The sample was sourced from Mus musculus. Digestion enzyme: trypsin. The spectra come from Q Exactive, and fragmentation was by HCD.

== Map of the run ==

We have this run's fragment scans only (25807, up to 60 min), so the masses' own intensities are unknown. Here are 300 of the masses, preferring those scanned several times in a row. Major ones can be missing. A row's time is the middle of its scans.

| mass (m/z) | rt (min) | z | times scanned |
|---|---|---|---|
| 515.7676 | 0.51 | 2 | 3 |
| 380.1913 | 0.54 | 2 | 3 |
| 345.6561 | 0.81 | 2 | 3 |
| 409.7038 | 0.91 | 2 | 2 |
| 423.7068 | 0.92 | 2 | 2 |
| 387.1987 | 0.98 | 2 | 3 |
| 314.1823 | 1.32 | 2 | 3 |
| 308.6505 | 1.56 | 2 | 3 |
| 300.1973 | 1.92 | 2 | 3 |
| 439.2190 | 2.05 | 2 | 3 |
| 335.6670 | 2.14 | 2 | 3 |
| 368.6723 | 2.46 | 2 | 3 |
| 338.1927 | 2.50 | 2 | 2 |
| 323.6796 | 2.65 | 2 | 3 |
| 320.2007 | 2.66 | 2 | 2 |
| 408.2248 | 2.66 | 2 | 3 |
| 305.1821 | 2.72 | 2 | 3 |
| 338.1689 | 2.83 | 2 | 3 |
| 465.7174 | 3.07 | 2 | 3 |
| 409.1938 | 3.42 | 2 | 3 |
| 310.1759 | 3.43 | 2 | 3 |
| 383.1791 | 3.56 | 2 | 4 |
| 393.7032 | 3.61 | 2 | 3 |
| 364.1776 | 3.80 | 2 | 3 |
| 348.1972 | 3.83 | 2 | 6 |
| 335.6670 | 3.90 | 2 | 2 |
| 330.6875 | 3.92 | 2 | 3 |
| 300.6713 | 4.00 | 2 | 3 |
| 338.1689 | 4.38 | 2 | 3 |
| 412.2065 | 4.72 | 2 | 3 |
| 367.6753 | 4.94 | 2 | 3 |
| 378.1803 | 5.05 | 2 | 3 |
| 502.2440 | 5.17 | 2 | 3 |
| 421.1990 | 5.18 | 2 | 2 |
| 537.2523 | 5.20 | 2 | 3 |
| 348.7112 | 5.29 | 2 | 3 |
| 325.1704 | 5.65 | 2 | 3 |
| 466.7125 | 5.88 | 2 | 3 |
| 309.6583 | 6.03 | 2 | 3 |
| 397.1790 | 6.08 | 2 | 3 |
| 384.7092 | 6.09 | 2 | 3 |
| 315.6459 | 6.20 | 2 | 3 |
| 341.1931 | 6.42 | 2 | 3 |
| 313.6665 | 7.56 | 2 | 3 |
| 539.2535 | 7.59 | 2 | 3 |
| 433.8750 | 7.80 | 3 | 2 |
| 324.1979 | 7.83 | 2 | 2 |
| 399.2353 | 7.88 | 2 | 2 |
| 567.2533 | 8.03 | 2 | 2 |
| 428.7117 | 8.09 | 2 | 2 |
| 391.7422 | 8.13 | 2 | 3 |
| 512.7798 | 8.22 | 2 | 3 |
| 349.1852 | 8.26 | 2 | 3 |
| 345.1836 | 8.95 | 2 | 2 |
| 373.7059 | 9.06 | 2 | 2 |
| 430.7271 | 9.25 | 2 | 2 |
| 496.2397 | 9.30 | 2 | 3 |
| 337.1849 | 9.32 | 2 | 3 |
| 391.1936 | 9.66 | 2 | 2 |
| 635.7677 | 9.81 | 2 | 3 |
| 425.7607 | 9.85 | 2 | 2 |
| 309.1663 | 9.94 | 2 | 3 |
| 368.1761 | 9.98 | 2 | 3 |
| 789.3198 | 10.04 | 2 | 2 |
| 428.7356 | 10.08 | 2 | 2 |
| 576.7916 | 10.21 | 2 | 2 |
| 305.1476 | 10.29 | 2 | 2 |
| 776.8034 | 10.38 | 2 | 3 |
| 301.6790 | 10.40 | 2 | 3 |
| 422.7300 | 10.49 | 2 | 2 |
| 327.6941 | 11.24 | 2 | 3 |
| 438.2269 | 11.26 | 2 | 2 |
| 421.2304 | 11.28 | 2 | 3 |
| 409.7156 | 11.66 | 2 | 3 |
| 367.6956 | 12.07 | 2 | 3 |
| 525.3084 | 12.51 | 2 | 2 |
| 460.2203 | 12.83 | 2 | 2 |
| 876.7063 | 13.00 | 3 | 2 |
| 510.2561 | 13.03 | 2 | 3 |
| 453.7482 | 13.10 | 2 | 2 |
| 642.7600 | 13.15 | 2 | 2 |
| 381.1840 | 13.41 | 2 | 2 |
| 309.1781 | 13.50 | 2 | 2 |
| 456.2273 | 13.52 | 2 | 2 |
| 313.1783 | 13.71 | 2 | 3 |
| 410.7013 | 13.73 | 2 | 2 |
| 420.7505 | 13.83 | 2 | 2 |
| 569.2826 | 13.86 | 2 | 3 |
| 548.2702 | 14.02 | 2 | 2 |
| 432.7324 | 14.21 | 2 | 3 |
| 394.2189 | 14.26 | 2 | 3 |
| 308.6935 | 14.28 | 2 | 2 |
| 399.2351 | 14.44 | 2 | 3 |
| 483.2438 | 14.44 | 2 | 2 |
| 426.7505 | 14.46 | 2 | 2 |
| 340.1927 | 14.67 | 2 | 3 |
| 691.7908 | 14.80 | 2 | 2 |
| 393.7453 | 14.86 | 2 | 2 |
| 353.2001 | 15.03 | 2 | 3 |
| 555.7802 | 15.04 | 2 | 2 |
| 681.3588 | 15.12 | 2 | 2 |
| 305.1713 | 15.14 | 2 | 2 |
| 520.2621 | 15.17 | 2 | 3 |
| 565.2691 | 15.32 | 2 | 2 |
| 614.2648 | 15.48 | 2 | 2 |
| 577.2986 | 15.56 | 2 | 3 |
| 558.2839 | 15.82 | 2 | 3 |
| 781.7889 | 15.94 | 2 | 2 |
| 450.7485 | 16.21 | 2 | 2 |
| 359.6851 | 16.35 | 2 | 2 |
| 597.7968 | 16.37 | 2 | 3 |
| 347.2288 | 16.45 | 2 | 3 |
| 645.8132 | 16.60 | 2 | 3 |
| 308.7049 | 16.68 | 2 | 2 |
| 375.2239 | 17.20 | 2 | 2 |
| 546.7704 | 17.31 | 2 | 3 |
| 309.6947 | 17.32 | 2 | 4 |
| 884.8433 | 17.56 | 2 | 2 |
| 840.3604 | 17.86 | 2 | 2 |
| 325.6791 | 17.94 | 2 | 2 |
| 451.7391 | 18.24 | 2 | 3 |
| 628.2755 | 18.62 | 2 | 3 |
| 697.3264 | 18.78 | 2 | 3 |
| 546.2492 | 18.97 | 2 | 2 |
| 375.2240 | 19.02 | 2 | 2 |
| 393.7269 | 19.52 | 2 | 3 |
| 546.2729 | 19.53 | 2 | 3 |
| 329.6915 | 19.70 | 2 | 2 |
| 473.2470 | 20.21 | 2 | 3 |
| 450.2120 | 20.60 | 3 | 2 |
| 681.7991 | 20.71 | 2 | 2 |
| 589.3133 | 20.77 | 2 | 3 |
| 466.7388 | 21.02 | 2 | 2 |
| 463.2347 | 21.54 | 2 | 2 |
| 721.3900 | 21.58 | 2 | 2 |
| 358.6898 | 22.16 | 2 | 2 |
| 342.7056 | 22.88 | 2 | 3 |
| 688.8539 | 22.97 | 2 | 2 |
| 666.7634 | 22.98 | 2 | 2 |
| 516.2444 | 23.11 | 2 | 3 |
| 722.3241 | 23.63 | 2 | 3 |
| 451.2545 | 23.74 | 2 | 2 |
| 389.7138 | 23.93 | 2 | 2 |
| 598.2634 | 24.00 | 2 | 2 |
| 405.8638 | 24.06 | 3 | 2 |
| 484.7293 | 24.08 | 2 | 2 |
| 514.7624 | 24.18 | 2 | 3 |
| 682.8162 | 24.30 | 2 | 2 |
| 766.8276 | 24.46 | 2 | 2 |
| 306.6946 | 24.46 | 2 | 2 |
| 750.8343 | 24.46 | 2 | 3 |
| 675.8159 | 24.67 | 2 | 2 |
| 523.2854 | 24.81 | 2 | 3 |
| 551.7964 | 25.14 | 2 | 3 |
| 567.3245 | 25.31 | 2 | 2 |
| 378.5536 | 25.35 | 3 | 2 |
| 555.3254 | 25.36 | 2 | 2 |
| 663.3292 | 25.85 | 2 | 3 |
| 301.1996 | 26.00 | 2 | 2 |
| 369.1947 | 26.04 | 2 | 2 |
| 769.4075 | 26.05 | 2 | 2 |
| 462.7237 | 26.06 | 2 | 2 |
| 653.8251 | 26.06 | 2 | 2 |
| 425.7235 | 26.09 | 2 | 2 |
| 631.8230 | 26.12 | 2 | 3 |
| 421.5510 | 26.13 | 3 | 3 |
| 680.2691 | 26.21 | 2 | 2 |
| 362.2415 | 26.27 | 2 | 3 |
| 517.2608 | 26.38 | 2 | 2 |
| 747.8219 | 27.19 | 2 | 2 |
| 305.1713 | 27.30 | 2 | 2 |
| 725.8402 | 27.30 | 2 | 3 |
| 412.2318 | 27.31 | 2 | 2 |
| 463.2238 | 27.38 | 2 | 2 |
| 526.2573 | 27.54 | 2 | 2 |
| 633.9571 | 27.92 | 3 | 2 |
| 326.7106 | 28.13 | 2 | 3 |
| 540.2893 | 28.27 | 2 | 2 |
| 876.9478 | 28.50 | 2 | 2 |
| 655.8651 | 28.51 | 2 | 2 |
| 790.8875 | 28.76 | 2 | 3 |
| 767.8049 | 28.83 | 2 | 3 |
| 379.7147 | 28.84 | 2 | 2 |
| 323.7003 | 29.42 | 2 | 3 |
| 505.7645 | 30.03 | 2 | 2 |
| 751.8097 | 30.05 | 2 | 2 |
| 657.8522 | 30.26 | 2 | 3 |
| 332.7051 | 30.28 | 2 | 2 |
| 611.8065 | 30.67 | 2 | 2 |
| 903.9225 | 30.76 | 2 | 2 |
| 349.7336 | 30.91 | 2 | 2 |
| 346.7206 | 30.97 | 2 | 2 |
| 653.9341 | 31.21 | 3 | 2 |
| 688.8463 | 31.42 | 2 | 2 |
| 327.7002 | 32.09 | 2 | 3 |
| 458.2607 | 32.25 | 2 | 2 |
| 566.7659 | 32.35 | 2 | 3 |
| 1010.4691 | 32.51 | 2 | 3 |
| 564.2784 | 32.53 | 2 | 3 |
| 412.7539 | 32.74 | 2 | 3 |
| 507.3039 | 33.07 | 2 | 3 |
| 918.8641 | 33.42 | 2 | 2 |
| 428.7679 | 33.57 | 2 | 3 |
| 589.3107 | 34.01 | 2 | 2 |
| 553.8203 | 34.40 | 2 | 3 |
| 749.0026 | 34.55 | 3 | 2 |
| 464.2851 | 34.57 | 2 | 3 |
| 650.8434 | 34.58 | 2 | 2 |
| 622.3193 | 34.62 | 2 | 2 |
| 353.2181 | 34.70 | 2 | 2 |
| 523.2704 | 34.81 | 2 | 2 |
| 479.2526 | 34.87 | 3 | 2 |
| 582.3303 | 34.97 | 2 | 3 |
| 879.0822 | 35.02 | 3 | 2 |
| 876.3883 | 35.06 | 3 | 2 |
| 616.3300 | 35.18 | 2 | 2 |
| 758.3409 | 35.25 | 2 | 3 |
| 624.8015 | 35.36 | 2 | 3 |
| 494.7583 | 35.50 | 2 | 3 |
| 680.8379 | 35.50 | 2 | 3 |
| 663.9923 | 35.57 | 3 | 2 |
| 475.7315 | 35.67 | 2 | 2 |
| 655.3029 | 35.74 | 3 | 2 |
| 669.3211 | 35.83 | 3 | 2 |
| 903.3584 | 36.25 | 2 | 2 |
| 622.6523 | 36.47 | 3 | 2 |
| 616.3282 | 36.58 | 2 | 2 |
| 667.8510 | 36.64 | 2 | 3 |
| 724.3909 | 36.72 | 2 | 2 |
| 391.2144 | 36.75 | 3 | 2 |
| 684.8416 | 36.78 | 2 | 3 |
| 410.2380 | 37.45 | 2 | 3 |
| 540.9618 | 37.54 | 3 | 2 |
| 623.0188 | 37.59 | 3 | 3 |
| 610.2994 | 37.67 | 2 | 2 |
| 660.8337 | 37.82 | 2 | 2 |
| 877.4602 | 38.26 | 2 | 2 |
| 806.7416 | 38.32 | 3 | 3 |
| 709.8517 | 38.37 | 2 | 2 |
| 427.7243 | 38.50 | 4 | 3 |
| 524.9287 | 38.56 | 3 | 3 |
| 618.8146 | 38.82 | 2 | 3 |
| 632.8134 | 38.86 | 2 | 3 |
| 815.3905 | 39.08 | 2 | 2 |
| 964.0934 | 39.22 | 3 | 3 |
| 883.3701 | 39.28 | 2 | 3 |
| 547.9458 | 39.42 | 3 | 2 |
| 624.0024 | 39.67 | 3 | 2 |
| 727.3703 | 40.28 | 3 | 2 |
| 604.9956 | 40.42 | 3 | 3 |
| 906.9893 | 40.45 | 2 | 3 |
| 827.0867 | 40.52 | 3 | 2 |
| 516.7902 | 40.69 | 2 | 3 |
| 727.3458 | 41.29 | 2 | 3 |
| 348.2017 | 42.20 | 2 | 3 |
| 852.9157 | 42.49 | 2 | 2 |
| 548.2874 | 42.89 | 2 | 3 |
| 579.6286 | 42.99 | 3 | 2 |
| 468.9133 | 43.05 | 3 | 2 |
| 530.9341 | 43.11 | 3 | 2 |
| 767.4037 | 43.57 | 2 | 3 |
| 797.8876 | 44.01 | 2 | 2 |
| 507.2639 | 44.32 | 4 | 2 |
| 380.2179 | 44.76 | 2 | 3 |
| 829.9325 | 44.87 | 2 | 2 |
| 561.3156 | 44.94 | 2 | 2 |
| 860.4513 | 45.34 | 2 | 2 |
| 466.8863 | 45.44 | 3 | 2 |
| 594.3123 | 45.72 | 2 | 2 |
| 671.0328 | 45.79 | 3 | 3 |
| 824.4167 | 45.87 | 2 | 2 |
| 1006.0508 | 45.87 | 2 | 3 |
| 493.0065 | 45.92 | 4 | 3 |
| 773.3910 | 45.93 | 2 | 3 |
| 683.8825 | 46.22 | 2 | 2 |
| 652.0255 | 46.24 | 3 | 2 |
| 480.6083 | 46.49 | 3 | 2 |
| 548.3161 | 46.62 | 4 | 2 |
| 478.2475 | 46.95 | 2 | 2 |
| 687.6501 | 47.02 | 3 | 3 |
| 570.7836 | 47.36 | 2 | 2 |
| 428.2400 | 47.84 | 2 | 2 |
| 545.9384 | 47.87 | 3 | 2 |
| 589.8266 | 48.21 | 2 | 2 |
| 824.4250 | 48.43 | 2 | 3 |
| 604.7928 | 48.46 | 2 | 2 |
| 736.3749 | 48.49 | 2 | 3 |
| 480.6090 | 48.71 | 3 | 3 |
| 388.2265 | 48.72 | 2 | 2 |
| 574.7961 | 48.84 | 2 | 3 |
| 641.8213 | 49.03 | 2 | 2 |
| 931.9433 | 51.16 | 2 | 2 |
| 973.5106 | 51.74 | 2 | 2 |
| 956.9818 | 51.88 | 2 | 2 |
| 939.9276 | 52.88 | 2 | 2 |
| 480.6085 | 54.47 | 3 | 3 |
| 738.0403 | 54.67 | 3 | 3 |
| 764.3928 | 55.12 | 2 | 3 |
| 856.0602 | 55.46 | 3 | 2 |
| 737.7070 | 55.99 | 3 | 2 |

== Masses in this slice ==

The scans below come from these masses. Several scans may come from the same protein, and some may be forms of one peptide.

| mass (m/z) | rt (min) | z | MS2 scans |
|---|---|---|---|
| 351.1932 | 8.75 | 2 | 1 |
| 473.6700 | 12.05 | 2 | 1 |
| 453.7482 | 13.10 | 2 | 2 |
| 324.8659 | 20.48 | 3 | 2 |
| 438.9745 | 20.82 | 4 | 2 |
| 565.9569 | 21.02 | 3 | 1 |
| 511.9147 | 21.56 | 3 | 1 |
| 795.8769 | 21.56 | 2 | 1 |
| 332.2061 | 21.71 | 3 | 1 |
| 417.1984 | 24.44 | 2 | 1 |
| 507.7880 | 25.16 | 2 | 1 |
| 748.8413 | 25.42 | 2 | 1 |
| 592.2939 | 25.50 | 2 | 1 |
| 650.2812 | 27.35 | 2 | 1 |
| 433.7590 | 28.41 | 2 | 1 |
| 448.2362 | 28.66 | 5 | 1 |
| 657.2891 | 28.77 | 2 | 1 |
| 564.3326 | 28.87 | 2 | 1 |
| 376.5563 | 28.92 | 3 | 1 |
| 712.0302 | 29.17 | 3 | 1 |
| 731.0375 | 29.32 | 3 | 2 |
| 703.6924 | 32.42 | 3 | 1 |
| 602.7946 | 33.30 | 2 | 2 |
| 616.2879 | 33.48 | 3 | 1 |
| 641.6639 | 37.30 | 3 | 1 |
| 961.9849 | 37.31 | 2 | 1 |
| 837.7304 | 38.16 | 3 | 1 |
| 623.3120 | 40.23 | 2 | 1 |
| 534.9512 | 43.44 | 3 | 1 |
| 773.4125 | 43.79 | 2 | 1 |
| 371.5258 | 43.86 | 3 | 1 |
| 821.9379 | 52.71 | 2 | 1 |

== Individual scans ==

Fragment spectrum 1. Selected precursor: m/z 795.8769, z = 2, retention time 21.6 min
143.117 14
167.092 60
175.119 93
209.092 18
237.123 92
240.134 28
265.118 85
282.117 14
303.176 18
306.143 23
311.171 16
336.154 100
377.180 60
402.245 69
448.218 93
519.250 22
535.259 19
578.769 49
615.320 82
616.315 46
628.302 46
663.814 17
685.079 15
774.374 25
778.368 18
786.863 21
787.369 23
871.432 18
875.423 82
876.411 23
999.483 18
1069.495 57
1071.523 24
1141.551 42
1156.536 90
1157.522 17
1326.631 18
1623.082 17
Putative peptide: TYAVSH(cam)TQEDLNR - very likely, 90%
From: UDP-glucuronosyltransferase 1A7 (Ugt1a7, Q6ZQM8)
Peak annotations: 175.119: y1, 237.123: a2, 265.118: b2, 282.117: int SH(cam), 336.154: b3, 402.245: y3, 535.259: y8++, 578.769: y9++, 628.302: y10++, 663.814: y11++, 774.374: y6, 786.863: precursor-H2O++, 787.369: precursor-NH3++, 875.423: y7, 1069.495: y8, 1156.536: y9, 1326.631: y11

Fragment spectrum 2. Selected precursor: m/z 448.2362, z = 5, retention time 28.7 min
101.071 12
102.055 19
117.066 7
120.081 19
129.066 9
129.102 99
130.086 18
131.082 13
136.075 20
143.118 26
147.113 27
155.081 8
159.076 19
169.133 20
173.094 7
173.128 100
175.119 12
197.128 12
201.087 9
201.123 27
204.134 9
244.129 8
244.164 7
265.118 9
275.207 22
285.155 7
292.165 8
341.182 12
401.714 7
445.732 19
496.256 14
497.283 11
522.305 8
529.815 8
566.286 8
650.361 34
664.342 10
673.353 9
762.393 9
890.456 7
Putative peptide: SLTGIEYKPVSATGAEDKDKK - very likely, 90%
From: Bifunctional glutamate/proline--tRNA ligase (Eprs1, Q8CGC7)
Peak annotations: 101.071: int GA-CO, 102.055: immonium E, 129.066: int GA, 129.102: y1-H2O, 130.086: y1-NH3, 131.082: int TG-CO, 136.075: immonium Y, 147.113: y1, 155.081: int AT-H2O, 159.076: int TG, 169.133: int PV-CO, 173.094: int AT, 173.128: a2, 197.128: int PV, 201.087: int AE, 201.123: b2, 244.129: int DK, 275.207: y2, 292.165: int YK, 341.182: b4-H2O, 445.732: y8++, 496.256: y9++, 566.286: y11-H2O++, 664.342: y13-H2O++, 673.353: y13++, 762.393: y6, 890.456: y8

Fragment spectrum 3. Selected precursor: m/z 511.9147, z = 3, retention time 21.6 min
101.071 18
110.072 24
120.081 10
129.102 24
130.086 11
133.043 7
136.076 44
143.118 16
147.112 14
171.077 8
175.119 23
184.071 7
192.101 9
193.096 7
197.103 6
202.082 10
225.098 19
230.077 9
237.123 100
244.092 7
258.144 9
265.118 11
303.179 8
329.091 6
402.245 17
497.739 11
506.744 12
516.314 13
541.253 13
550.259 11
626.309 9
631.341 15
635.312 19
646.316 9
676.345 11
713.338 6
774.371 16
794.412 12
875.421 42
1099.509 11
Compared with scan 1, this peptide measures about 57.02 Da lighter. The peaks in common include scan 1's b2, y1, y3, y6 and y7. Shifted by that mass, divided by the ion's charge: scan 1's y8++ to 506.744, y9 to 1099.509, y9++ to 550.259, y11++ to 635.312.
Putative peptide: TYAVSHTQEDLNR - near certain, 99%
From: UDP-glucuronosyltransferase 1A7 (Ugt1a7, Q6ZQM8)
Peak annotations: 101.071: immonium Q, 110.072: immonium H, 136.076: immonium Y, 175.119: y1, 197.103: int SH-CO, 225.098: int SH, 237.123: a2, 258.144: int AVS, 265.118: b2, 402.245: y3, 497.739: y8-H2O++, 506.744: y8++, 541.253: y9-H2O++, 550.259: y9++, 626.309: y11-H2O++, 635.312: y11++, 646.316: y5, 774.371: y6, 875.421: y7, 1099.509: y9

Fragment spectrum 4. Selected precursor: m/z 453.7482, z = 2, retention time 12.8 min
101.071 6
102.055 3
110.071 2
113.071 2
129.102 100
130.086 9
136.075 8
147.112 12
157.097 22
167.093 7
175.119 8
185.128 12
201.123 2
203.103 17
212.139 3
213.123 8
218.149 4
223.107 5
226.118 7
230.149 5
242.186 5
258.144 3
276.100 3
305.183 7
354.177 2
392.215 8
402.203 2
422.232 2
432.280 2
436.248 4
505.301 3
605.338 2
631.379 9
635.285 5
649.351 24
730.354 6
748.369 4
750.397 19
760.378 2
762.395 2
Putative peptide: (cam)-VTGSLSSAK - very likely, 90%
From: Flap endonuclease 1 (Fen1, P39749)
Peak annotations: 129.102: a1, 130.086: y1-NH3, 147.112: y1, 157.097: b1, 201.123: y2-NH3, 218.149: y2, 230.149: a2, 258.144: b2, 305.183: y3, 392.215: y4, 505.301: y5, 649.351: y7, 750.397: y8, 760.378: b8

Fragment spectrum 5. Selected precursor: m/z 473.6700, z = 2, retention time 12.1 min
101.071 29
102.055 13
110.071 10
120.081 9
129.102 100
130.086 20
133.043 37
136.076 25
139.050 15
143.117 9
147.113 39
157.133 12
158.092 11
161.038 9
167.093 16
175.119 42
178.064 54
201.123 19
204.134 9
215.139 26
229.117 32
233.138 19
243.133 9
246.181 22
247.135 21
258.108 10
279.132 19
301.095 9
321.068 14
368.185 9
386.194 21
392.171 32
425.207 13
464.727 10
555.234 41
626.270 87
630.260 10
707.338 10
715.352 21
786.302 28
Putative peptide: C(cam)C(cam)AYGC(cam)R - near certain, 99%
From: UDP-glucuronosyltransferase 1A7 (Ugt1a7, Q6ZQM8) (or a close relative)
Peak annotations: 133.043: a1, 136.076: immonium Y, 158.092: y1-NH3, 175.119: y1, 321.068: b2, 392.171: y3, 555.234: y4, 626.270: y5, 786.302: y6

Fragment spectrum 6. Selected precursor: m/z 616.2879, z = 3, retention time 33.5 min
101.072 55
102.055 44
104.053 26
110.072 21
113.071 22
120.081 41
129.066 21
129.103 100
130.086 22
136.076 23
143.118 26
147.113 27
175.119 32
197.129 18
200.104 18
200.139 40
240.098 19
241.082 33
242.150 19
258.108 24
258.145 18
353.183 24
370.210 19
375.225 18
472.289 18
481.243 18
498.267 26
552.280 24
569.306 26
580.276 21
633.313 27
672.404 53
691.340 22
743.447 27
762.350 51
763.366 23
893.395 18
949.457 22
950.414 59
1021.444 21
Putative peptide: QLQQAQEAGMEEEVEK - near certain, 99%
From: Flap endonuclease 1 (Fen1, P39749)
Peak annotations: 101.072: a1, 102.055: immonium E, 104.053: immonium M, 129.066: int AG, 129.103: y1-H2O, 130.086: y1-NH3, 147.113: y1, 200.104: int QA, 240.098: int QE-H2O, 242.150: b2, 258.108: int QE, 258.145: y2-H2O, 353.183: b3-NH3, 370.210: b3, 375.225: y3, 481.243: b4-NH3, 498.267: b4, 552.280: b5-NH3, 569.306: b5, 633.313: y5, 762.350: y6, 893.395: y7, 950.414: y8, 1021.444: y9

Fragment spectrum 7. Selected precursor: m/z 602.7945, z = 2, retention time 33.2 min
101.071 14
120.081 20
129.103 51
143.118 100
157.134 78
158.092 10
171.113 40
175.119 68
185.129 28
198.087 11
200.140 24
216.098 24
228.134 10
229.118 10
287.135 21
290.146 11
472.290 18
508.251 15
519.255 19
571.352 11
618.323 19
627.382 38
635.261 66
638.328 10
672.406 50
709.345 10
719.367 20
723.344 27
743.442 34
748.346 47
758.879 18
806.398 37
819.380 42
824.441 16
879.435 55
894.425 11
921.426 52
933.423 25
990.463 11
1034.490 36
Putative peptide: GITNALSEEDR - near certain, 99%
From: Bifunctional glutamate/proline--tRNA ligase (Eprs1, Q8CGC7)
Peak annotations: 143.118: a2, 158.092: y1-NH3, 171.113: b2, 175.119: y1, 287.135: int TNA, 290.146: y2, 635.261: y5, 748.346: y6, 819.380: y7, 933.423: y8

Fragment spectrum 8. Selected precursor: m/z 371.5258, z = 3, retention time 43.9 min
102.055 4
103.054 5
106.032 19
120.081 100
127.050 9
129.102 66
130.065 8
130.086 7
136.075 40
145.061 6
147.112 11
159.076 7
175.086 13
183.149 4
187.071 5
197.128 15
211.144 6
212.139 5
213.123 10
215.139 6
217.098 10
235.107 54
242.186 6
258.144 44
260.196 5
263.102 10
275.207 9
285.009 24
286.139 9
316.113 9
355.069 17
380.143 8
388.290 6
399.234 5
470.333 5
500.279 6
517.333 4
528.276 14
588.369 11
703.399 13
Putative peptide: DFFDAEIKK - near certain, 99%
From: Bifunctional glutamate/proline--tRNA ligase (Eprs1, Q8CGC7)
Peak annotations: 102.055: immonium E, 120.081: immonium F, 129.102: y1-H2O, 130.086: y1-NH3, 147.112: y1, 235.107: a2, 263.102: b2, 275.207: y2, 316.113: int DAE, 388.290: y3, 517.333: y4, 588.369: y5, 703.399: y6

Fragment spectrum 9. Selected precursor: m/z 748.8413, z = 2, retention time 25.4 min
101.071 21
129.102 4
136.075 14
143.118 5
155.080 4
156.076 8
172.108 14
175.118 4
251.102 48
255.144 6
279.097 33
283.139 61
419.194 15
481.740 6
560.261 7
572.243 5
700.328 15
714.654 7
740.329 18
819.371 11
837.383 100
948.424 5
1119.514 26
Putative peptide: DYVPGQPPASQNSH - very likely, 90%
From: Bifunctional glutamate/proline--tRNA ligase (Eprs1, Q8CGC7)
Peak annotations: 101.071: immonium Q, 136.075: immonium Y, 155.080: int PG, 156.076: y1, 251.102: a2, 279.097: b2, 283.139: int PGQ, 419.194: y8++, 560.261: y11++, 572.243: y5, 740.329: y7, 819.371: y8-H2O, 837.383: y8, 1119.514: y11

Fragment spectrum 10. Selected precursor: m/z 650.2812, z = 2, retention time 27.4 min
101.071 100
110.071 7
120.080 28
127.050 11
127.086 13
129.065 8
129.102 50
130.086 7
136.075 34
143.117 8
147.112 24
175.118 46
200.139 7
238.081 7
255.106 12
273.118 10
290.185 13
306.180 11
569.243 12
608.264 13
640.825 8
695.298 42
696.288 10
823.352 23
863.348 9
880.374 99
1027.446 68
Putative peptide: GSQFGQSC(cam)C(cam)LR - near certain, 99%
From: Bifunctional glutamate/proline--tRNA ligase (Eprs1, Q8CGC7)
Peak annotations: 101.071: immonium Q, 120.080: immonium F, 127.050: b2-H2O, 175.118: y1, 255.106: b3-H2O, 273.118: b3, 569.243: y9-H2O++, 608.264: y4, 695.298: y5, 823.352: y6, 863.348: y7-NH3, 880.374: y7, 1027.446: y8

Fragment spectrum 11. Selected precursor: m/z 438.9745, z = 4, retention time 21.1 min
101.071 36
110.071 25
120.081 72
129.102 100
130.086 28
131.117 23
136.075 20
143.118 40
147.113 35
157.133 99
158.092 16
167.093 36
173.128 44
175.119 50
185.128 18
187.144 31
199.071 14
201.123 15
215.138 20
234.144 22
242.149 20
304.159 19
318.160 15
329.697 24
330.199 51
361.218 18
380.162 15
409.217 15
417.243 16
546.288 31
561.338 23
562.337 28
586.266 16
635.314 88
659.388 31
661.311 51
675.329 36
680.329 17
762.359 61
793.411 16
Putative peptide: AIQGATSHH(cam)LGQNFSK - long shot, 10%; alternatively AIQGATSH(cam)HLGQNFSK - long shot, 10%; alternatively (cam)-AIQGATSHHLGQNFSK - long shot, 10%
Same sequence; the site is what is uncertain.
From: Bifunctional glutamate/proline--tRNA ligase (Eprs1, Q8CGC7), if the peptide is right
Peak annotations for the first candidate: 101.071: immonium Q, 110.071: immonium H, 120.081: immonium F, 129.102: y1-H2O, 130.086: y1-NH3, 147.113: y1, 157.133: a2, 185.128: b2, 234.144: y2, 680.329: y6, 793.411: y7

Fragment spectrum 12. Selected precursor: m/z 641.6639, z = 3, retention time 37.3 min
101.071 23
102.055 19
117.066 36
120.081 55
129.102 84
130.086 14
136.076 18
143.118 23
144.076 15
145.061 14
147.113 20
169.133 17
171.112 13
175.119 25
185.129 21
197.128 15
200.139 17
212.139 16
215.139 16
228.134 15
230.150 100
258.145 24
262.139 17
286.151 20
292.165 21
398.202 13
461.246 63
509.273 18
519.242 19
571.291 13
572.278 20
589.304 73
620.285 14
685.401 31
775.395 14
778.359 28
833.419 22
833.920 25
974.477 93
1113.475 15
Putative peptide: (cam)-SLTGIEYKPVSATGAEDK - long shot, 35%
From: Bifunctional glutamate/proline--tRNA ligase (Eprs1, Q8CGC7), if the peptide is right
Peak annotations: 102.055: immonium E, 117.066: a1, 129.102: y1-H2O, 130.086: y1-NH3, 136.076: immonium Y, 145.061: b1, 147.113: y1, 230.150: a2, 258.145: b2, 262.139: y2, 398.202: b4-H2O, 519.242: y5, 620.285: y6, 778.359: y8, 833.419: y16++, 833.920: y16++ isotope, 974.477: y10

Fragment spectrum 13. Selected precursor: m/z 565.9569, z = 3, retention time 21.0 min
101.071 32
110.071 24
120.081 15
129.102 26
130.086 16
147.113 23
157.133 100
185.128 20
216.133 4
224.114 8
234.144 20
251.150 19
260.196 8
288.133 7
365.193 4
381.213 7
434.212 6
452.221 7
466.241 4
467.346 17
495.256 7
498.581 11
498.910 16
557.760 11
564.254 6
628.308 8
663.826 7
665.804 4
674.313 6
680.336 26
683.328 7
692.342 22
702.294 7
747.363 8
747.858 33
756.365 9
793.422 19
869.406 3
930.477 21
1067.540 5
Putative peptide: AIQGATSHHLGQNFSK - near certain, 99%
From: Bifunctional glutamate/proline--tRNA ligase (Eprs1, Q8CGC7)
Peak annotations: 101.071: immonium Q, 110.071: immonium H, 120.081: immonium F, 129.102: y1-H2O, 130.086: y1-NH3, 147.113: y1, 157.133: a2, 185.128: b2, 216.133: y2-H2O, 234.144: y2, 251.150: int HL, 381.213: y3, 452.221: b9++, 495.256: y4, 628.308: y11++, 663.826: y12++, 680.336: y6, 683.328: y13-H2O++, 692.342: y13++, 747.363: y14-H2O++, 747.858: y14-NH3++, 756.365: y14++, 793.422: y7, 930.477: y8, 1067.540: y9

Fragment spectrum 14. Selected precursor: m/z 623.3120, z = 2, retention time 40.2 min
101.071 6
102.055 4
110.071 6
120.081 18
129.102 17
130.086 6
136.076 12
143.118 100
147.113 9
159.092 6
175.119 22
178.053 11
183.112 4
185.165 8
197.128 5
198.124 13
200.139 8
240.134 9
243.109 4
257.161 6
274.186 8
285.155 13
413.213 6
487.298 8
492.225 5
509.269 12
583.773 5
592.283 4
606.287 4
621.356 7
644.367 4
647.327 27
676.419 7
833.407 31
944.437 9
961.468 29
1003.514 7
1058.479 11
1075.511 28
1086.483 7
Putative peptide: (cam)-LNQWC(cam)NVVR - very likely, 85%
From: Bifunctional glutamate/proline--tRNA ligase (Eprs1, Q8CGC7)
Peak annotations: 101.071: immonium Q, 143.118: a1, 159.092: immonium W, 175.119: y1, 243.109: int NQ, 257.161: a2, 274.186: y2, 285.155: b2, 413.213: b3, 487.298: y4, 647.327: y5, 833.407: y6, 944.437: y7-NH3, 961.468: y7, 1058.479: y8-NH3, 1075.511: y8

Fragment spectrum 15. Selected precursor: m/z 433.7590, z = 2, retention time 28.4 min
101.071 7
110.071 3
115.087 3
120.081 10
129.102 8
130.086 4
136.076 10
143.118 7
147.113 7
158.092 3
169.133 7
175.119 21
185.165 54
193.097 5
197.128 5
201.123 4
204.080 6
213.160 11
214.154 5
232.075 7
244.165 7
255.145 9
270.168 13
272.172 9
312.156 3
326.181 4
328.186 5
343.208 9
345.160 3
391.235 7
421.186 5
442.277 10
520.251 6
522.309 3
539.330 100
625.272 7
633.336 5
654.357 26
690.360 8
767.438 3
Putative peptide: VIDPVAPR - near certain, 99%
From: Bifunctional glutamate/proline--tRNA ligase (Eprs1, Q8CGC7)
Peak annotations: 158.092: y1-NH3, 169.133: int PV-CO, 175.119: y1, 185.165: a2, 197.128: int PV, 213.160: b2, 255.145: y2-NH3, 270.168: y5++, 272.172: y2, 312.156: int DPV, 326.181: y3-NH3, 328.186: b3, 343.208: y3, 442.277: y4, 522.309: y5-NH3, 539.330: y5, 654.357: y6, 767.438: y7

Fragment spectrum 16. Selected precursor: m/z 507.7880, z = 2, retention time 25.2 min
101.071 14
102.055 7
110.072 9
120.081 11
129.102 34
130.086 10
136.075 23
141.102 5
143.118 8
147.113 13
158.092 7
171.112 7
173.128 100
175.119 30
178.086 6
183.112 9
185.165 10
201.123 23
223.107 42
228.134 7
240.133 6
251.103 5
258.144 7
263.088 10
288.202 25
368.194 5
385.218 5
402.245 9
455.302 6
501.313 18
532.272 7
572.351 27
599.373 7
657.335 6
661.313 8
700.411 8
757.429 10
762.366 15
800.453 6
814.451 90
Putative peptide: SLGGQAVQVR - near certain, 99%
From: Scinderin (Scin, Q60604)
Peak annotations: 101.071: immonium Q, 143.118: int LG-CO, 158.092: y1-NH3, 171.112: int LG, 173.128: a2, 175.119: y1, 183.112: b2-H2O, 201.123: b2, 228.134: int VQ, 240.133: b3-H2O, 258.144: b3, 385.218: y3-NH3, 402.245: y3, 501.313: y4, 572.351: y5, 700.411: y6, 757.429: y7, 814.451: y8

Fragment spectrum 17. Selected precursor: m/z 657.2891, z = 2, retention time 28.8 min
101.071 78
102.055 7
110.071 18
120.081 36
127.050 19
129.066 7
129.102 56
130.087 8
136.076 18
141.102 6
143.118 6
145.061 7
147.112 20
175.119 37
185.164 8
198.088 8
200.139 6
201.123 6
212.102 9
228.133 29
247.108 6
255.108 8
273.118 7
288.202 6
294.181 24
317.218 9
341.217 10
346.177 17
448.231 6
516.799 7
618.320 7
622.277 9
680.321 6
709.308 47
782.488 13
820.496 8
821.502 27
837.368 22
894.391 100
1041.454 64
Compared with scan 10, this peptide measures about 14.02 Da heavier. Recurring here: that scan's b3 and y1. Moved by the same mass: that scan's y4 to 622.277, y5 to 709.308, y6 to 837.368, y7 to 894.391, y8 to 1041.454.
Putative peptide: GSQFGQSC(pam)C(cam)LR - very likely, 90%
From: Bifunctional glutamate/proline--tRNA ligase (Eprs1, Q8CGC7)
Peak annotations: 101.071: immonium Q, 120.081: immonium F, 127.050: b2-H2O, 145.061: b2, 175.119: y1, 255.108: b3-H2O, 273.118: b3, 288.202: y2, 448.231: y3, 622.277: y4, 709.308: y5, 837.368: y6, 894.391: y7, 1041.454: y8

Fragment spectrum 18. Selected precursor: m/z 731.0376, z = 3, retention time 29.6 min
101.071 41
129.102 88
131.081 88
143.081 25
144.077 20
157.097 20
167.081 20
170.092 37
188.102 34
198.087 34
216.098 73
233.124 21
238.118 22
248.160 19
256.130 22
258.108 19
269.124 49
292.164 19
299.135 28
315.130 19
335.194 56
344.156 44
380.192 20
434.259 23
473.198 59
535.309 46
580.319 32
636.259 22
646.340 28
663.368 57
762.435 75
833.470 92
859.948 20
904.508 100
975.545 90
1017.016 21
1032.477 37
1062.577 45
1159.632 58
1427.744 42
Putative peptide: (cam)-TGQEYKPGNPSAAAVQTVSTK - very likely, 90%
From: Bifunctional glutamate/proline--tRNA ligase (Eprs1, Q8CGC7)
Peak annotations: 101.071: immonium Q, 129.102: y1-H2O, 131.081: a1, 143.081: int AA, 188.102: a2, 198.087: b2-H2O, 216.098: b2, 238.118: int PSA-H2O, 248.160: y2, 256.130: int PSA, 258.108: int QE, 269.124: int PGN, 292.164: int YK, 299.135: int NPS, 315.130: int GQE, 335.194: y3, 344.156: b3, 434.259: y4, 473.198: b4, 535.309: y5, 580.319: y12++, 636.259: b5, 646.340: y6-NH3, 663.368: y6, 762.435: y7, 833.470: y8, 859.948: y17++, 904.508: y9, 975.545: y10, 1017.016: y20++, 1032.477: b9, 1062.577: y11, 1159.632: y12, 1427.744: y15

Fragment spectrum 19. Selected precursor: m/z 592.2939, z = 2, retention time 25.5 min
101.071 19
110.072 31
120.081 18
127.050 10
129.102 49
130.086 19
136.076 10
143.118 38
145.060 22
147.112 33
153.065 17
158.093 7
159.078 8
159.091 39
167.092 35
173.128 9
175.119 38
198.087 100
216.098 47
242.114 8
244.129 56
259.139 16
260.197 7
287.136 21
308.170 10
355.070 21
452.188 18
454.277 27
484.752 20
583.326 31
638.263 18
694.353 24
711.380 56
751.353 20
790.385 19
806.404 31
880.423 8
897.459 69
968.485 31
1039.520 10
Putative peptide: GSAAWQEH(cam)LK - likely, 75%
From: Bifunctional glutamate/proline--tRNA ligase (Eprs1, Q8CGC7), if the peptide is right
Peak annotations: 101.071: immonium Q, 110.072: immonium H, 127.050: b2-H2O, 129.102: y1-H2O, 130.086: y1-NH3, 145.060: b2, 147.112: y1, 159.078: int SA, 159.091: immonium W, 198.087: b3-H2O, 216.098: b3, 259.139: a4, 260.197: y2, 287.136: b4, 308.170: int H(cam)L, 452.188: int QEH(cam), 454.277: y3, 484.752: y7++, 583.326: y4, 694.353: y5-NH3, 711.380: y5, 880.423: y6-NH3, 897.459: y6, 968.485: y7, 1039.520: y8

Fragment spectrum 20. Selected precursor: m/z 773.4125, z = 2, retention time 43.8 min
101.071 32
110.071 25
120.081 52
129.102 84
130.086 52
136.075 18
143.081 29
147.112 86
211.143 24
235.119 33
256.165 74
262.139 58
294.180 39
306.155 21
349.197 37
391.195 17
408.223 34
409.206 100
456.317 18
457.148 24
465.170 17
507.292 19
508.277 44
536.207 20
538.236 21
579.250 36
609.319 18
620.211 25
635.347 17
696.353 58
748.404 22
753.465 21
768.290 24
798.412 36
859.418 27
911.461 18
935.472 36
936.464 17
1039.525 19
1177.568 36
Putative peptide: AALLNQHYQVNFK - near certain, 99%
From: Bifunctional glutamate/proline--tRNA ligase (Eprs1, Q8CGC7)
Peak annotations: 101.071: immonium Q, 110.071: immonium H, 120.081: immonium F, 129.102: y1-H2O, 130.086: y1-NH3, 136.075: immonium Y, 143.081: b2, 147.112: y1, 256.165: b3, 294.180: y2, 391.195: y3-NH3, 408.223: y3, 507.292: y4, 635.347: y5, 748.404: b7, 798.412: y6, 911.461: b8, 935.472: y7, 1039.525: b9, 1177.568: y9

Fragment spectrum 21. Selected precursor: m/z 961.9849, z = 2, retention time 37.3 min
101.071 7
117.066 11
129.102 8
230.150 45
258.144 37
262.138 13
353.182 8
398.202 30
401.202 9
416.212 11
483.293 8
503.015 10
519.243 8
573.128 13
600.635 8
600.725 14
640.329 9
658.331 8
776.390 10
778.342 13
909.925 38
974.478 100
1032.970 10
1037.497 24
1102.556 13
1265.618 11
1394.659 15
Putative peptide: (cam)-SLTGIEYKPVSATGAEDK - likely, 65%
From: Bifunctional glutamate/proline--tRNA ligase (Eprs1, Q8CGC7), if the peptide is right
Peak annotations: 117.066: a1, 129.102: y1-H2O, 230.150: a2, 258.144: b2, 262.138: y2, 398.202: b4-H2O, 416.212: b4, 519.243: y5, 640.329: b6-H2O, 658.331: b6, 778.342: y8, 974.478: y10, 1102.556: y11, 1265.618: y12, 1394.659: y13

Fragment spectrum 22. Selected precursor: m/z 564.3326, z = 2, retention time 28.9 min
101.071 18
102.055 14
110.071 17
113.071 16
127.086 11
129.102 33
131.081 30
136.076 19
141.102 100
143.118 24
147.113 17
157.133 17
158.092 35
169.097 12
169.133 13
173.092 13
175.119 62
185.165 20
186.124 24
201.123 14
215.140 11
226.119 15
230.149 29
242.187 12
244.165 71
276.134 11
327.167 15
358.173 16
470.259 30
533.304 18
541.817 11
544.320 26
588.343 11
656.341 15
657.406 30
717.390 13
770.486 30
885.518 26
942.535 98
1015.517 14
Putative peptide: (cam)-KGDIIQLQR - very likely, 85%; alternatively K(cam)GDIIQLQR - long shot, 5%
Same sequence; the site is what is uncertain.
From: Bifunctional glutamate/proline--tRNA ligase (Eprs1, Q8CGC7)
Peak annotations for the first candidate: 101.071: immonium Q, 158.092: y1-NH3, 175.119: y1, 186.124: b1, 226.119: b2-NH3, 358.173: b3, 470.259: int DIIQ, 544.320: y4, 657.406: y5, 770.486: y6, 885.518: y7, 942.535: y8

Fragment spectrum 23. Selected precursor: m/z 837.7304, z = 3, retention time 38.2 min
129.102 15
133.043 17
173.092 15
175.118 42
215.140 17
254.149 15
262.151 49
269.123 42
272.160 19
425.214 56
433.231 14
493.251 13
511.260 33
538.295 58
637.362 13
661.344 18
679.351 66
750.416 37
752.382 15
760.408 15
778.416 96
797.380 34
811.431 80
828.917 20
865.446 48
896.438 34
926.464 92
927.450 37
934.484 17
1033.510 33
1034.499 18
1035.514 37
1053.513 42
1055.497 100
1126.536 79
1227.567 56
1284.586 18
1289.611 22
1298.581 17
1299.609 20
Putative peptide: (cam)-ERPAPAVSSTC(cam)ATAEDSSVLYSR - likely, 70%
From: Bifunctional glutamate/proline--tRNA ligase (Eprs1, Q8CGC7), if the peptide is right
Peak annotations: 133.043: immonium C(cam), 173.092: int AT, 175.118: y1, 262.151: y2, 425.214: y3, 433.231: b8++, 493.251: b4-H2O, 511.260: b4, 538.295: y4, 637.362: y5, 661.344: b6-H2O, 679.351: b6, 760.408: b7-H2O, 778.416: b7, 811.431: y7, 865.446: b8, 926.464: y8, 934.484: b9-H2O, 1035.514: b10-H2O, 1053.513: b10, 1055.497: y9, 1126.536: y10, 1227.567: y11, 1284.586: b12

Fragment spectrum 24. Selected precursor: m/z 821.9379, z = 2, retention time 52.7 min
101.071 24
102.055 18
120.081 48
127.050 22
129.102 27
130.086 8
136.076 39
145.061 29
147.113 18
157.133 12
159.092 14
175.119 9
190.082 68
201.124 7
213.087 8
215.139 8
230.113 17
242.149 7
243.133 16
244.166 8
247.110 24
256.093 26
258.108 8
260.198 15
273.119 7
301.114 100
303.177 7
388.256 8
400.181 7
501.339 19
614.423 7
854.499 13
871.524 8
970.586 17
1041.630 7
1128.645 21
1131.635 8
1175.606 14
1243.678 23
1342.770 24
Putative peptide: (cam)-DQVDSAVQELLQLK - toss-up, 60%; alternatively D(cam)QVDSAVQELLQLK - long shot, 10%
Same sequence; the site is what is uncertain.
From: Bifunctional glutamate/proline--tRNA ligase (Eprs1, Q8CGC7), if the peptide is right
Peak annotations for the first candidate: 101.071: immonium Q, 102.055: immonium E, 129.102: y1-H2O, 130.086: y1-NH3, 145.061: a1, 147.113: y1, 215.139: int EL-CO, 230.113: int QE-CO, 242.149: int LQ, 243.133: int EL, 258.108: int QE, 260.198: y2, 273.119: a2, 301.114: b2, 388.256: y3, 400.181: b3, 501.339: y4, 614.423: y5, 854.499: y7-NH3, 871.524: y7, 970.586: y8, 1041.630: y9, 1128.645: y10, 1243.678: y11, 1342.770: y12

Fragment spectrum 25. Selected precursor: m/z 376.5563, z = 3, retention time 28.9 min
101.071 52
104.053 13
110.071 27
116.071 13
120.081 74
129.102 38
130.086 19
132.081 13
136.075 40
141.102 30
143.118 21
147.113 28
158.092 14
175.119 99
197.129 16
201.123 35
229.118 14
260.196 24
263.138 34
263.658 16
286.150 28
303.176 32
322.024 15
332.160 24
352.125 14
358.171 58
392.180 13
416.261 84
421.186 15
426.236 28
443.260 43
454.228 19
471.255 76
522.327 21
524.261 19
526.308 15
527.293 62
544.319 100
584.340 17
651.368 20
Putative peptide: KGD(cam)IIQLQR - long shot, 25%; alternatively (cam)-KGDIIQLQR - long shot, 25%
Same sequence; the site is what is uncertain.
From: Bifunctional glutamate/proline--tRNA ligase (Eprs1, Q8CGC7), if the peptide is right
Peak annotations for the first candidate: 101.071: immonium Q, 158.092: y1-NH3, 175.119: y1, 286.150: y2-NH3, 303.176: y2, 358.171: b3, 416.261: y3, 443.260: a4, 454.228: b4-NH3, 471.255: b4, 526.308: y4-H2O, 527.293: y4-NH3, 544.319: y4, 584.340: b5

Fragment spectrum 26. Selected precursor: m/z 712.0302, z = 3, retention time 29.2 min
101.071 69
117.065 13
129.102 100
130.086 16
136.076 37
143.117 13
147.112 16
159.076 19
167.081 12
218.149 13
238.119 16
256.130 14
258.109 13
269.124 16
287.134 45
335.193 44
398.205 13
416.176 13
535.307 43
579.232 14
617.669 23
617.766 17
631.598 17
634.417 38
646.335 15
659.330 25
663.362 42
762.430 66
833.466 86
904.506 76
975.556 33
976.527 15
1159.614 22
Relative to scan 18, the neutral mass is about 57.02 Da lighter. The peaks in common include that scan's y3, y5, y6, y7, y8, y9, y10 and y12. Moved by the same mass: scan 18's b2 to 159.076, b3 to 287.134, b4 to 416.176, b5 to 579.232.
Putative peptide: TGQEYKPGNPSAAAVQTVSTK - near certain, 99%
From: Bifunctional glutamate/proline--tRNA ligase (Eprs1, Q8CGC7)
Peak annotations: 101.071: immonium Q, 129.102: y1-H2O, 130.086: y1-NH3, 136.076: immonium Y, 147.112: y1, 159.076: b2, 238.119: int PSA-H2O, 256.130: int PSA, 258.109: int QE, 269.124: b3-H2O, 287.134: b3, 335.193: y3, 398.205: int PSAAA, 416.176: b4, 535.307: y5, 579.232: b5, 646.335: y6-NH3, 663.362: y6, 762.430: y7, 833.466: y8, 904.506: y9, 975.556: y10, 1159.614: y12

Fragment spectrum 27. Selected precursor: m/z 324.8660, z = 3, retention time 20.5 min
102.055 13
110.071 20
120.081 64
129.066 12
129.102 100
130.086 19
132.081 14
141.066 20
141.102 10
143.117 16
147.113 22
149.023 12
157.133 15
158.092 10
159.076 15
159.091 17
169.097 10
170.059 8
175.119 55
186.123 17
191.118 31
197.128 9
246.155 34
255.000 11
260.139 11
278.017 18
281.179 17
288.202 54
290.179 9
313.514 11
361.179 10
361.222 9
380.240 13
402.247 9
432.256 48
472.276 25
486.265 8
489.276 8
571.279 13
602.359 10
Putative peptide: TVAVIGGISR - very likely, 90%
From: Probable ATP-dependent RNA helicase DDX23 (Ddx23, D3Z0M9)
Peak annotations: 158.092: y1-NH3, 175.119: y1, 432.256: y4, 489.276: y5, 602.359: y6

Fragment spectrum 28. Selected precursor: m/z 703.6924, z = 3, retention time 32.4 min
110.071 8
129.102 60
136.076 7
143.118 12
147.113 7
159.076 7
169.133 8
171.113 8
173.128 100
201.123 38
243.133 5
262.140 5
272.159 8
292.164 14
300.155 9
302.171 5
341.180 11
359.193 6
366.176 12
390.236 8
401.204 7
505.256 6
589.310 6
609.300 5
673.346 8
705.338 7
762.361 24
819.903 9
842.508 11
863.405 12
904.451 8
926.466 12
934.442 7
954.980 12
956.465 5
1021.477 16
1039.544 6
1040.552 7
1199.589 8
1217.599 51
Compared with scan 2, this peptide measures about 128.09 Da lighter. The peaks in common include scan 2's b2 and y1. Shifted by that mass, divided by the ion's charge: that scan's y8 to 762.361 (y7 here), y13++ to 609.300 (y12++ here).
Putative peptide: SLTGIEYKPVSATGAEDKDK - near certain, 99%
From: Bifunctional glutamate/proline--tRNA ligase (Eprs1, Q8CGC7)
Peak annotations: 129.102: y1-H2O, 136.076: immonium Y, 143.118: int GI-CO, 147.113: y1, 159.076: int TG, 171.113: int GI, 173.128: a2, 201.123: b2, 243.133: int IE, 262.140: y2, 272.159: int LTG, 292.164: int YK, 300.155: int GIE, 302.171: b3, 341.180: b4-H2O, 359.193: b4, 390.236: y3, 401.204: int TGIE, 505.256: y4, 609.300: y12++, 673.346: y13++, 705.338: y6, 762.361: y7, 863.405: y8, 904.451: y17++, 934.442: y9, 954.980: y18++, 1021.477: y10, 1199.589: y12-H2O, 1217.599: y12

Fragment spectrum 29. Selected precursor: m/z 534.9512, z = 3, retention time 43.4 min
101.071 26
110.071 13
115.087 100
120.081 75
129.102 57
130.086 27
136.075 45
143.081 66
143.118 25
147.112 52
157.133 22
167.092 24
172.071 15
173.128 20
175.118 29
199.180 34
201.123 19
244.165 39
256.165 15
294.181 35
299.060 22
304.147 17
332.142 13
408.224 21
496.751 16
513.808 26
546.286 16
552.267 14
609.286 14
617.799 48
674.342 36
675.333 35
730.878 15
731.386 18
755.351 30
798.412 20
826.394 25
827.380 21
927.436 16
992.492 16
Relative to scan 20, this peptide measures about 57.02 Da heavier. Shared peaks include that scan's b2, b3, y1, y2, y3 and y6. Shifted by that mass: scan 20's y7 to 992.492.
Putative peptide: AALLNQH(cam)YQVNFK - very likely, 90%
From: Bifunctional glutamate/proline--tRNA ligase (Eprs1, Q8CGC7)
Peak annotations: 101.071: immonium Q, 110.071: immonium H, 115.087: a2, 120.081: immonium F, 129.102: y1-H2O, 130.086: y1-NH3, 136.075: immonium Y, 143.081: b2, 147.112: y1, 256.165: b3, 294.181: y2, 408.224: y3, 496.751: y7++, 552.267: y8-NH3++, 609.286: y9-NH3++, 617.799: y9++, 674.342: y10++, 730.878: y11++, 731.386: y11++ isotope, 798.412: y6, 992.492: y7

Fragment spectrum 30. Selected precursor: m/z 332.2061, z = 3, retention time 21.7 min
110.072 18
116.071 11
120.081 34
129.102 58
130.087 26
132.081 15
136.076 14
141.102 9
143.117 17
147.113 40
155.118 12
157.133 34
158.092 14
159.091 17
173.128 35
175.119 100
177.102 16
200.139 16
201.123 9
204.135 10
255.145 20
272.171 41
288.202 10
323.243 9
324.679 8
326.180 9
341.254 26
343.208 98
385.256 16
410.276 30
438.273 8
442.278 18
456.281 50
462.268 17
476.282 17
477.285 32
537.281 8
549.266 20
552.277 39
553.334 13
Against scan 15, the neutral mass is about 128.09 Da heavier. Recurring here: that scan's y1, y2, y3 and y4. Moved by the same mass: that scan's b2 to 341.254 (b3 here), b3 to 456.281 (b4 here).
Putative peptide: KVIDPVAPR - near certain, 99%
From: Bifunctional glutamate/proline--tRNA ligase (Eprs1, Q8CGC7)
Peak annotations: 158.092: y1-NH3, 175.119: y1, 255.145: y2-NH3, 272.171: y2, 323.243: b3-H2O, 326.180: y3-NH3, 341.254: b3, 343.208: y3, 438.273: b4-H2O, 442.278: y4, 456.281: b4, 553.334: b5

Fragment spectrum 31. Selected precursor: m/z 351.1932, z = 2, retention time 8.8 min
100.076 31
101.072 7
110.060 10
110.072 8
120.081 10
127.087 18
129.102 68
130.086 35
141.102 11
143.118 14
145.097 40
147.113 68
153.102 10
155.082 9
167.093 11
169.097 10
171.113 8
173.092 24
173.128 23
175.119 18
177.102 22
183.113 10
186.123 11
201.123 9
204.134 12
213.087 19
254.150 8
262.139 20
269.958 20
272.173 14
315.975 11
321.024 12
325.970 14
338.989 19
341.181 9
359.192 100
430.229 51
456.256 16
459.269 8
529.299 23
Putative peptide: ATVAPDK - very likely, 90%
From: Bifunctional glutamate/proline--tRNA ligase (Eprs1, Q8CGC7)
Peak annotations: 129.102: y1-H2O, 130.086: y1-NH3, 141.102: int AP-CO, 143.118: int VA-CO, 145.097: a2, 147.113: y1, 155.082: b2-H2O, 169.097: int AP, 171.113: int VA, 173.092: b2, 173.128: int TV-CO, 183.113: int TV-H2O, 201.123: int TV, 213.087: int PD, 254.150: b3-H2O, 262.139: y2, 341.181: y3-H2O, 359.192: y3, 430.229: y4, 529.299: y5

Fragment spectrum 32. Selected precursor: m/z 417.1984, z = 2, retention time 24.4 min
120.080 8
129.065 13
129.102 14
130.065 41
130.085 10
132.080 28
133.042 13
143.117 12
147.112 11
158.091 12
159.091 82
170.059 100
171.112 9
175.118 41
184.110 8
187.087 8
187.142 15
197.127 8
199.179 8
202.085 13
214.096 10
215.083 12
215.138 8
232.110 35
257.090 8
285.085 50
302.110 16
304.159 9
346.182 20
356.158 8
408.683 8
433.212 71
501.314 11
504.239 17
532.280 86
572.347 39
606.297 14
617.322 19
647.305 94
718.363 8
Putative peptide: WDVSGNR - near certain, 99%
From: Bifunctional glutamate/proline--tRNA ligase (Eprs1, Q8CGC7)
Peak annotations: 158.091: y1-NH3, 159.091: immonium W, 175.118: y1, 302.110: b2, 346.182: y3, 408.683: precursor-NH3++, 433.212: y4, 532.280: y5, 647.305: y6

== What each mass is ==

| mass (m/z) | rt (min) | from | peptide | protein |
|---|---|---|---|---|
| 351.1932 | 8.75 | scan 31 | ATVAPDK | Eprs1 |
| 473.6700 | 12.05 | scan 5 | C(cam)C(cam)AYGC(cam)R | Ugt1a7 (or a close relative) |
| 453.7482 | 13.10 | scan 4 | (cam)-VTGSLSSAK | Fen1 |
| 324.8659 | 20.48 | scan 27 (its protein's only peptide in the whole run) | TVAVIGGISR | Ddx23 (rests on one peptide) |
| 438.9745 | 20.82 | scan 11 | AIQGATSHH(cam)LGQNFSK (only a guess) | Eprs1, if the peptide is right |
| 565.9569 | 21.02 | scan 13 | AIQGATSHHLGQNFSK | Eprs1 |
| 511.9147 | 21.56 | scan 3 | TYAVSHTQEDLNR | Ugt1a7 |
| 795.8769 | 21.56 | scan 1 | TYAVSH(cam)TQEDLNR | Ugt1a7 |
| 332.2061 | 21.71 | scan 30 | KVIDPVAPR | Eprs1 |
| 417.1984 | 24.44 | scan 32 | WDVSGNR | Eprs1 |
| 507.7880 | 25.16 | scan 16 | SLGGQAVQVR | Scin |
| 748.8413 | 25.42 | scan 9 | DYVPGQPPASQNSH | Eprs1 |
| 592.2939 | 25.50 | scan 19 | GSAAWQEH(cam)LK (uncertain) | Eprs1, if the peptide is right |
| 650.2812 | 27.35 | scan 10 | GSQFGQSC(cam)C(cam)LR | Eprs1 |
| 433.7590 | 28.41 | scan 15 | VIDPVAPR | Eprs1 |
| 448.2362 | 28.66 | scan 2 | SLTGIEYKPVSATGAEDKDKK | Eprs1 |
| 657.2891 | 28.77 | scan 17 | GSQFGQSC(pam)C(cam)LR | Eprs1 |
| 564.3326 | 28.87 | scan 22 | (cam)-KGDIIQLQR (site uncertain) | Eprs1 |
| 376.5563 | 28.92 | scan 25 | KGD(cam)IIQLQR (only a guess) | Eprs1, if the peptide is right |
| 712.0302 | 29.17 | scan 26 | TGQEYKPGNPSAAAVQTVSTK | Eprs1 |
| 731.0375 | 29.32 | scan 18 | (cam)-TGQEYKPGNPSAAAVQTVSTK | Eprs1 |
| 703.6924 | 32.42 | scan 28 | SLTGIEYKPVSATGAEDKDK | Eprs1 |
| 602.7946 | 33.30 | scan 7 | GITNALSEEDR | Eprs1 |
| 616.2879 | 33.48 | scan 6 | QLQQAQEAGMEEEVEK | Fen1 |
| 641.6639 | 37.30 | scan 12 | (cam)-SLTGIEYKPVSATGAEDK (only a guess) | Eprs1, if the peptide is right |
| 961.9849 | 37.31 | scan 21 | (cam)-SLTGIEYKPVSATGAEDK (uncertain) | Eprs1, if the peptide is right |
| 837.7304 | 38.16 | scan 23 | (cam)-ERPAPAVSSTC(cam)ATAEDSSVLYSR (uncertain) | Eprs1, if the peptide is right |
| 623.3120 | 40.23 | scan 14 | (cam)-LNQWC(cam)NVVR | Eprs1 |
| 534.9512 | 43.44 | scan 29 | AALLNQH(cam)YQVNFK | Eprs1 |
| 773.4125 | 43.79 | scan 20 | AALLNQHYQVNFK | Eprs1 |
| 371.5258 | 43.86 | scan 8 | DFFDAEIKK | Eprs1 |
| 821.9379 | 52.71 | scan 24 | (cam)-DQVDSAVQELLQLK (uncertain) | Eprs1, if the peptide is right |

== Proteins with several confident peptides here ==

- Scans 1, 3 and 5: 2 peptides of UDP-glucuronosyltransferase 1A7 (Ugt1a7, Q6ZQM8). These scans cover residues 76-88 and 507-513 of its 531 residues. 1 of the peptides could also come from a close relative.
- Scans 2, 7, 8, 9, 10, 13, 14, 15, 17, 18, 20, 22, 26, 28, 29, 30, 31 and 32: 15 peptides of Bifunctional glutamate/proline--tRNA ligase (Eprs1, Q8CGC7). These scans cover residues 167-180, 217-229, 329-339, 498-506, 666-674, 795-815, 871-884, 944-964, 1062-1070, 1144-1152, 1235-1250 and 1310-1320 of its 1512 residues. Scans 11, 12, 19, 21, 23, 24 and 25 may belong here too.
- Scans 4 and 6: 2 peptides of Flap endonuclease 1 (Fen1, P39749). These scans cover residues 108-123 and 344-352 of its 378 residues.